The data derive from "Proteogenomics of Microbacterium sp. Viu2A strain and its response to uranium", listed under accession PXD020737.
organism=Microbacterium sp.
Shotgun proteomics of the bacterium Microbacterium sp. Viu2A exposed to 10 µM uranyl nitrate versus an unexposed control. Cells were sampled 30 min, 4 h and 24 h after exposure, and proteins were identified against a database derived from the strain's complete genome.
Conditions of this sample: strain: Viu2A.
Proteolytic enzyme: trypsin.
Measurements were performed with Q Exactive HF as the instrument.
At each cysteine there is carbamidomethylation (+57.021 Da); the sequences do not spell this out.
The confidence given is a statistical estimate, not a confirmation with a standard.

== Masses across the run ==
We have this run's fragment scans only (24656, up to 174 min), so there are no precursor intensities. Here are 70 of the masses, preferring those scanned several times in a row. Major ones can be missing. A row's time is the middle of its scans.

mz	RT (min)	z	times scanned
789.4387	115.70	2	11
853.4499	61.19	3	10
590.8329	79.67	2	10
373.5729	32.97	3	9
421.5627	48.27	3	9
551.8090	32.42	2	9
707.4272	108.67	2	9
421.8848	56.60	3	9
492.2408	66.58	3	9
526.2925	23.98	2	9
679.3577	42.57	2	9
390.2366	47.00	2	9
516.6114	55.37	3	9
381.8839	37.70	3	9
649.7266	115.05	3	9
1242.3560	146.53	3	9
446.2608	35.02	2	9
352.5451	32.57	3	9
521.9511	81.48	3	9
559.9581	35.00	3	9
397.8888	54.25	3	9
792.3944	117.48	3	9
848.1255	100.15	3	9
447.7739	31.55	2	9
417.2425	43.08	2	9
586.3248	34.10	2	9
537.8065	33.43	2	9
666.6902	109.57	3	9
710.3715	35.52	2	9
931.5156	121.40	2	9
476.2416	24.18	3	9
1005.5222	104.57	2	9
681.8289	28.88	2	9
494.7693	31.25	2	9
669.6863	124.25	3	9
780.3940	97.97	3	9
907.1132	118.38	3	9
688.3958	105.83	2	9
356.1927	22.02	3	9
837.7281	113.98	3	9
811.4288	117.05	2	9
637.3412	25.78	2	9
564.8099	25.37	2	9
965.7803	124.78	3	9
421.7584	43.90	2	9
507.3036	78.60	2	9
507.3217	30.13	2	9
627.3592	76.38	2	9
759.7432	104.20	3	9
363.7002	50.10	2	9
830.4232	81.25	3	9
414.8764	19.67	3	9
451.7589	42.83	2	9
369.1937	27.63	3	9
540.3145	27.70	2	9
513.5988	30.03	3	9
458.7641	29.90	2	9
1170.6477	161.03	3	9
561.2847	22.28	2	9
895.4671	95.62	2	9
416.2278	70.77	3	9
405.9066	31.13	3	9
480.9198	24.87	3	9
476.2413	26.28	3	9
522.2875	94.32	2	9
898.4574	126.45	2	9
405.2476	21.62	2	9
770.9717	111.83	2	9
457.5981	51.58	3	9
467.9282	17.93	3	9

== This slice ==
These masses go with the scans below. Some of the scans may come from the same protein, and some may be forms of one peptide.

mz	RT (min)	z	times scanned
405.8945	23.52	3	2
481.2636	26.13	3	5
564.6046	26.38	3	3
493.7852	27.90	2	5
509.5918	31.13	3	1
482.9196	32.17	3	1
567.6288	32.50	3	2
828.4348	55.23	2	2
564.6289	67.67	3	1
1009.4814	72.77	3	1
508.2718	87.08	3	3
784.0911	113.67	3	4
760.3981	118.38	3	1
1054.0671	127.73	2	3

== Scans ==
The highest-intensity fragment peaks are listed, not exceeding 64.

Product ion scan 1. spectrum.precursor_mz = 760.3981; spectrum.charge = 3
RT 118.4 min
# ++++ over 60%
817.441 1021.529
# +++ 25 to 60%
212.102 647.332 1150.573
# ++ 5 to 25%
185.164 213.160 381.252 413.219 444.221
Annotation: y10 at 1021.529 | y8 at 817.441 | internal PN at 212.102 | y11 at 1150.573 | y6 at 647.332 | b2 at 213.160 | a2 at 185.164 | b4-H2O at 413.219
Ranking:
  VLMSVGFAPNIEGFGLENTGVK (60%)

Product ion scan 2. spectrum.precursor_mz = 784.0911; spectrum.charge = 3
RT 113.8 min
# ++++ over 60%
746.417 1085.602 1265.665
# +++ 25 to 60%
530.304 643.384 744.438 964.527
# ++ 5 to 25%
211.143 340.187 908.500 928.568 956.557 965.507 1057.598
Annotation: b9 at 1085.602 | y12 at 1265.665 | b6 at 746.417 | y9 at 964.527 | y5 at 530.304 | y7 at 744.438 | y6 at 643.384 | b8 at 956.557 | a8 at 928.568 | internal IEP at 340.187 | internal PL at 211.143
Ranking:
  SRFIIEPLEPGFGYTIGNALR (90%)

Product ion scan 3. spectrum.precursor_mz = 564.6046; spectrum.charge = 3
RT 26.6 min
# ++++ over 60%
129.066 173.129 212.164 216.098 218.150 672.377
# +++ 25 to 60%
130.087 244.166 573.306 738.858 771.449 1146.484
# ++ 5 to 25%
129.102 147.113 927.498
Annotation: b2 at 216.098 | y2 at 218.150 | y14 2+ at 738.858 | y1-NH3 at 130.087 | y1-H2O at 129.102 | y1 at 147.113
Ranking:
  TNPYEGERGGADNIAK (60%)

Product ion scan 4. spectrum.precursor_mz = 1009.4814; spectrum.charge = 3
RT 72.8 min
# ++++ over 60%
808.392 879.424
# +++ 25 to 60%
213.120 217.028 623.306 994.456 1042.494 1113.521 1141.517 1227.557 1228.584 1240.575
Annotation: y9 at 808.392 | y10 at 879.424 | y11 at 1042.494 | b11 at 994.456 | b13 at 1240.575 | b12 at 1141.517 | y13 at 1227.557 | y12 at 1113.521 | y6 at 623.306
Ranking:
  AAAADGHADTIFVTSTAAQNAYAGGAGYNAAK (90%)

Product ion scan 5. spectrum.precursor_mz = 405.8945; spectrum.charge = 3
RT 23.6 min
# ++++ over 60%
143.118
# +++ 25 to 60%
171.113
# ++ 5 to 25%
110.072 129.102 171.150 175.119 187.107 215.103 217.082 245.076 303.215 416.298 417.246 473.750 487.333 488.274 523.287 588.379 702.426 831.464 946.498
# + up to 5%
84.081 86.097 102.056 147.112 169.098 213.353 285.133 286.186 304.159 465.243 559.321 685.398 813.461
Annotation: a2 at 143.118 | b2 at 171.113 | y1 at 175.119 | internal VD at 215.103 | y6 at 702.426 | y5 at 588.379 | y8 at 946.498 | y4 at 487.333 | internal VD-CO at 187.107 | y7 at 831.464 | y8 2+ at 473.750 | y2 at 303.215 | y3 at 416.298 | internal DE-CO at 217.082 | y9 2+ at 523.287 | internal DE at 245.076 | immonium L/I at 86.097 | y6-NH3 at 685.398 | y2-NH3 at 286.186 | immonium K-NH3 at 84.081 | y8-NH3 2+ at 465.243 | y7-H2O at 813.461 | immonium E at 102.056
Ranking:
  AVVDENTAIKR (99%)

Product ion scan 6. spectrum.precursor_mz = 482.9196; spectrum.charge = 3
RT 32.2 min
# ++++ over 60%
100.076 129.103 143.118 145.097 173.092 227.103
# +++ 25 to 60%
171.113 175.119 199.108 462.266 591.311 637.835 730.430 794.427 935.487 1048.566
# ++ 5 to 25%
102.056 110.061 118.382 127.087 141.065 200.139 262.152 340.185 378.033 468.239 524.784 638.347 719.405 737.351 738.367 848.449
Annotation: a2 at 145.097 | internal PE at 227.103 | b2 at 173.092 | internal TP at 199.108 | y5 at 591.311 | y4 at 462.266 | y9 at 1048.566 | y8 at 935.487 | y11 2+ at 637.835 | internal TP-CO at 171.113 | y1 at 175.119 | y7 at 848.449 | y9 2+ at 524.784 | internal PEL at 340.185 | y2 at 262.152 | y6 at 719.405 | y8 2+ at 468.239 | immonium E at 102.056
Ranking:
  ATPELSEKESLSR (99%)

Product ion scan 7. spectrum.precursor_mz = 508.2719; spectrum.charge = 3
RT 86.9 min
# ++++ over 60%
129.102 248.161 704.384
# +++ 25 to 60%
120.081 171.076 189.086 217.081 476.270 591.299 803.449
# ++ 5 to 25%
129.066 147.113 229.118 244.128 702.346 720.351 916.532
Annotation: y1-H2O at 129.102 | y2 at 248.161 | y6 at 704.384 | a2 at 189.086 | y5 at 591.299 | y7 at 803.449 | b2 at 217.081 | immonium F at 120.081 | y4 at 476.270 | y8 at 916.532 | b6-H2O at 702.346 | b6 at 720.351 | internal LD at 229.118 | internal DK at 244.128 | y1 at 147.113
Ranking:
  TDFDKLVLDVETK (99%)

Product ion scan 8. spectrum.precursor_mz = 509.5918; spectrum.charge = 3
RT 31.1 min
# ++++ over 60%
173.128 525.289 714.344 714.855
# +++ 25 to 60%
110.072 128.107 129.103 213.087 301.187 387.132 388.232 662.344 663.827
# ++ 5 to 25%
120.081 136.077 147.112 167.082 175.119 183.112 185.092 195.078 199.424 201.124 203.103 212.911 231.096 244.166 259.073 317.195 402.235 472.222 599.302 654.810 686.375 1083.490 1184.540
Annotation: y13 2+ at 714.344 | a2 at 173.128 | y1-H2O at 129.103 | y12 2+ at 663.827 | y3 at 301.187 | b2 at 201.124 | y2 at 244.166 | b2-H2O at 183.112 | immonium Y at 136.077 | y11 2+ at 599.302 | y12-H2O 2+ at 654.810 | y4 at 402.235 | y1 at 147.112 | immonium F at 120.081
Ranking:
  VTEYNGRGTFTGPK (99%)

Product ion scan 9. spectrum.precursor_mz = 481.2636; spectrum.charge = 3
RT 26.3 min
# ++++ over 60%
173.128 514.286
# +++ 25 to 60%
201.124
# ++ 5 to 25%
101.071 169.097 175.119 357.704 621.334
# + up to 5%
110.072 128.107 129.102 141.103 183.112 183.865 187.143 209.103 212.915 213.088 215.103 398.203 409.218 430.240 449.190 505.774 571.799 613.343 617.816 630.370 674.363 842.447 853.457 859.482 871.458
Annotation: a2 at 173.128 | y10 2+ at 514.286 | b2 at 201.124 | y12 2+ at 621.334 | y1 at 175.119 | internal PA at 169.097 | y8-NH3 at 842.447 | y5-NH3 at 613.343 | internal PA-CO at 141.103 | y11 2+ at 571.799 | y10-NH3 2+ at 505.774 | y5 at 630.370 | internal VD at 215.103 | y8 2+ at 430.240 | y8 at 859.482 | internal PATGA at 398.203 | internal DP at 213.088 | b2-H2O at 183.112
Ranking:
  TVVDPATGAPTTRR (90%)

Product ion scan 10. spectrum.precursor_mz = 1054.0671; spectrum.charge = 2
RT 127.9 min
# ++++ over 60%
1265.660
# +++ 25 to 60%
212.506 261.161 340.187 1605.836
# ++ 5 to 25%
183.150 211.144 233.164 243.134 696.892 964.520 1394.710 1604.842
Annotation: y12 at 1265.660 | b2 at 261.161 | internal IEP at 340.187 | a2 at 233.164 | y15 at 1604.842 | internal IE at 243.134 | internal PL-CO at 183.150 | y9 at 964.520 | internal PL at 211.144 | y13 at 1394.710
Ranking:
  FIIEPLEPGFGYTIGNALR (90%)

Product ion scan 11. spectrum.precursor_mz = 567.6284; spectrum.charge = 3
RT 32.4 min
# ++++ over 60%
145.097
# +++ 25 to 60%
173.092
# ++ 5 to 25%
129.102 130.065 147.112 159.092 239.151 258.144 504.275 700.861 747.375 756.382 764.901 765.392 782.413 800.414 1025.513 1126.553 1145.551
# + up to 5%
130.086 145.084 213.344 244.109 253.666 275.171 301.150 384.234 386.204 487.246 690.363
Annotation: a2 at 145.097 | b2 at 173.092 | y6 at 747.375 | y4 at 504.275 | immonium W at 159.092 | y2-NH3 at 258.144 | y13 2+ at 764.901 | y1-H2O at 129.102 | y14 2+ at 800.414 | y12 2+ at 700.861 | y1 at 147.112 | y13-NH3 2+ at 756.382 | y10 at 1145.551 | y3-NH3 at 386.204 | internal QVR at 384.234 | internal GW at 244.109 | y2 at 275.171 | y1-NH3 at 130.086 | b3 at 301.150 | y5 at 690.363 | y4-NH3 at 487.246
Ranking:
  TAQVRPATEGWTQQK (99%)

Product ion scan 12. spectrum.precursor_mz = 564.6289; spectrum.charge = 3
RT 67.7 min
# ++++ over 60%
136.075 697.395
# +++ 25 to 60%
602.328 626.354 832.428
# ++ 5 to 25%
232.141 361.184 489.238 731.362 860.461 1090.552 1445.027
Annotation: immonium Y at 136.075 | b7 at 697.395 | y5 at 602.328 | b6 at 626.354 | y7 at 832.428 | y2 at 232.141 | b8 at 860.461 | y4 at 489.238 | y3 at 361.184 | y6 at 731.362 | b10 at 1090.552
Ranking:
  DRVALAAYTEIQEGR (99%)

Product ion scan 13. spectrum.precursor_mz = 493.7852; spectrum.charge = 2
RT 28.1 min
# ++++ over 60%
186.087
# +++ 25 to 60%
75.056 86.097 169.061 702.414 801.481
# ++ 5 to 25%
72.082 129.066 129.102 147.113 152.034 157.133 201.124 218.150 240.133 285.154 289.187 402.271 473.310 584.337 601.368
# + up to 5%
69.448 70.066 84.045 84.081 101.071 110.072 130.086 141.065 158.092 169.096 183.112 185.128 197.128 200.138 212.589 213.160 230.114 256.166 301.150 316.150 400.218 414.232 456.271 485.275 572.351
Annotation: b2 at 186.087 | y7 at 702.414 | b2-NH3 at 169.061 | y8 at 801.481 | immonium L/I at 86.097 | y5 at 473.310 | y3 at 289.187 | y6 at 601.368 | y2 at 218.150 | y1 at 147.113 | y4 at 402.271 | y1-H2O at 129.102 | immonium V at 72.082 | y2-NH3 at 201.124 | b3 at 285.154 | internal AL-CO at 157.133 | y6-NH3 at 584.337 | internal VTQA at 400.218 | internal TQA at 301.150 | y1-NH3 at 130.086 | immonium Q-NH3 at 84.045 | y9-H2O 2+ at 456.271 | immonium K-NH3 at 84.081 | internal AL at 185.128 | internal TQ at 230.114 | internal ALA at 256.166 | a2 at 158.092 | internal TQAL at 414.232 | precursor-NH3 2+ at 485.275 | y2-H2O at 200.138 | immonium Q at 101.071
Ranking:
  GQVTQALAAK (99%)

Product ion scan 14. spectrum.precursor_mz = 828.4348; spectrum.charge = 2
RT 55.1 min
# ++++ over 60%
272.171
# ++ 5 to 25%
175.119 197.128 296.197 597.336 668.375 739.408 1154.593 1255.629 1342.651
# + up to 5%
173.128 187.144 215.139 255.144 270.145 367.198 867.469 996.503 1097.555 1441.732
Annotation: y2 at 272.171 | y5 at 597.336 | y6 at 668.375 | y11 at 1154.593 | b3-H2O at 296.197 | y13 at 1342.651 | b2-H2O at 197.128 | y7 at 739.408 | y1 at 175.119 | y12 at 1255.629 | y8 at 867.469 | b2 at 215.139 | y9 at 996.503 | a2 at 187.144 | y14 at 1441.732 | y10 at 1097.555 | y2-NH3 at 255.144
Ranking:
  LTVSTGTEQAAPIDPR (99%)

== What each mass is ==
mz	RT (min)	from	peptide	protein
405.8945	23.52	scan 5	AVVDENTAIKR	prpB
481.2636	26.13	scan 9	TVVDPATGAPTTRR	DUF6458 domain-containing protein (A0A4Y4B5I5)
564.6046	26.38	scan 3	TNPYEGERGGADNIAK (uncertain)	6-phosphofructokinase (A0ACD4B289), if the peptide is right
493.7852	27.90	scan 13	GQVTQALAAK	pheS
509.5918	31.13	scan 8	VTEYNGRGTFTGPK	lpdA
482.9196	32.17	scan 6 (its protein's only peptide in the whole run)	ATPELSEKESLSR	Ferritin-like domain-containing protein (A0ACD4B2P1) (rests on one peptide)
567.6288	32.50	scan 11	TAQVRPATEGWTQQK	rlmN
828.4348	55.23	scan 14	LTVSTGTEQAAPIDPR	DUF177 domain-containing protein (A0ACD4BAP4)
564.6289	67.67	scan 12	DRVALAAYTEIQEGR	FAD-binding protein (A0ACD4B7N3)
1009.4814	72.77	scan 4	AAAADGHADTIFVTSTAAQNAYAGGAGYNAAK	SDR family oxidoreductase (A0ACD4B2B6)
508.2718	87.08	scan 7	TDFDKLVLDVETK	DNA-directed RNA polymerase subunit alpha (A0ACD4B485)
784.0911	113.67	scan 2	SRFIIEPLEPGFGYTIGNALR	DNA-directed RNA polymerase subunit alpha (A0ACD4B485)
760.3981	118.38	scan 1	VLMSVGFAPNIEGFGLENTGVK (uncertain)	lpdA, if the peptide is right
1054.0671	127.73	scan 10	FIIEPLEPGFGYTIGNALR	DNA-directed RNA polymerase subunit alpha (A0ACD4B485)

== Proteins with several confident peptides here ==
- Scans 2, 7 and 10: 3 peptides of DNA-directed RNA polymerase subunit alpha (NMQ05_14460, A0ACD4B485, Microbacterium maritypicum). These scans cover residues 19-39 and 187-199 of its 329 residues.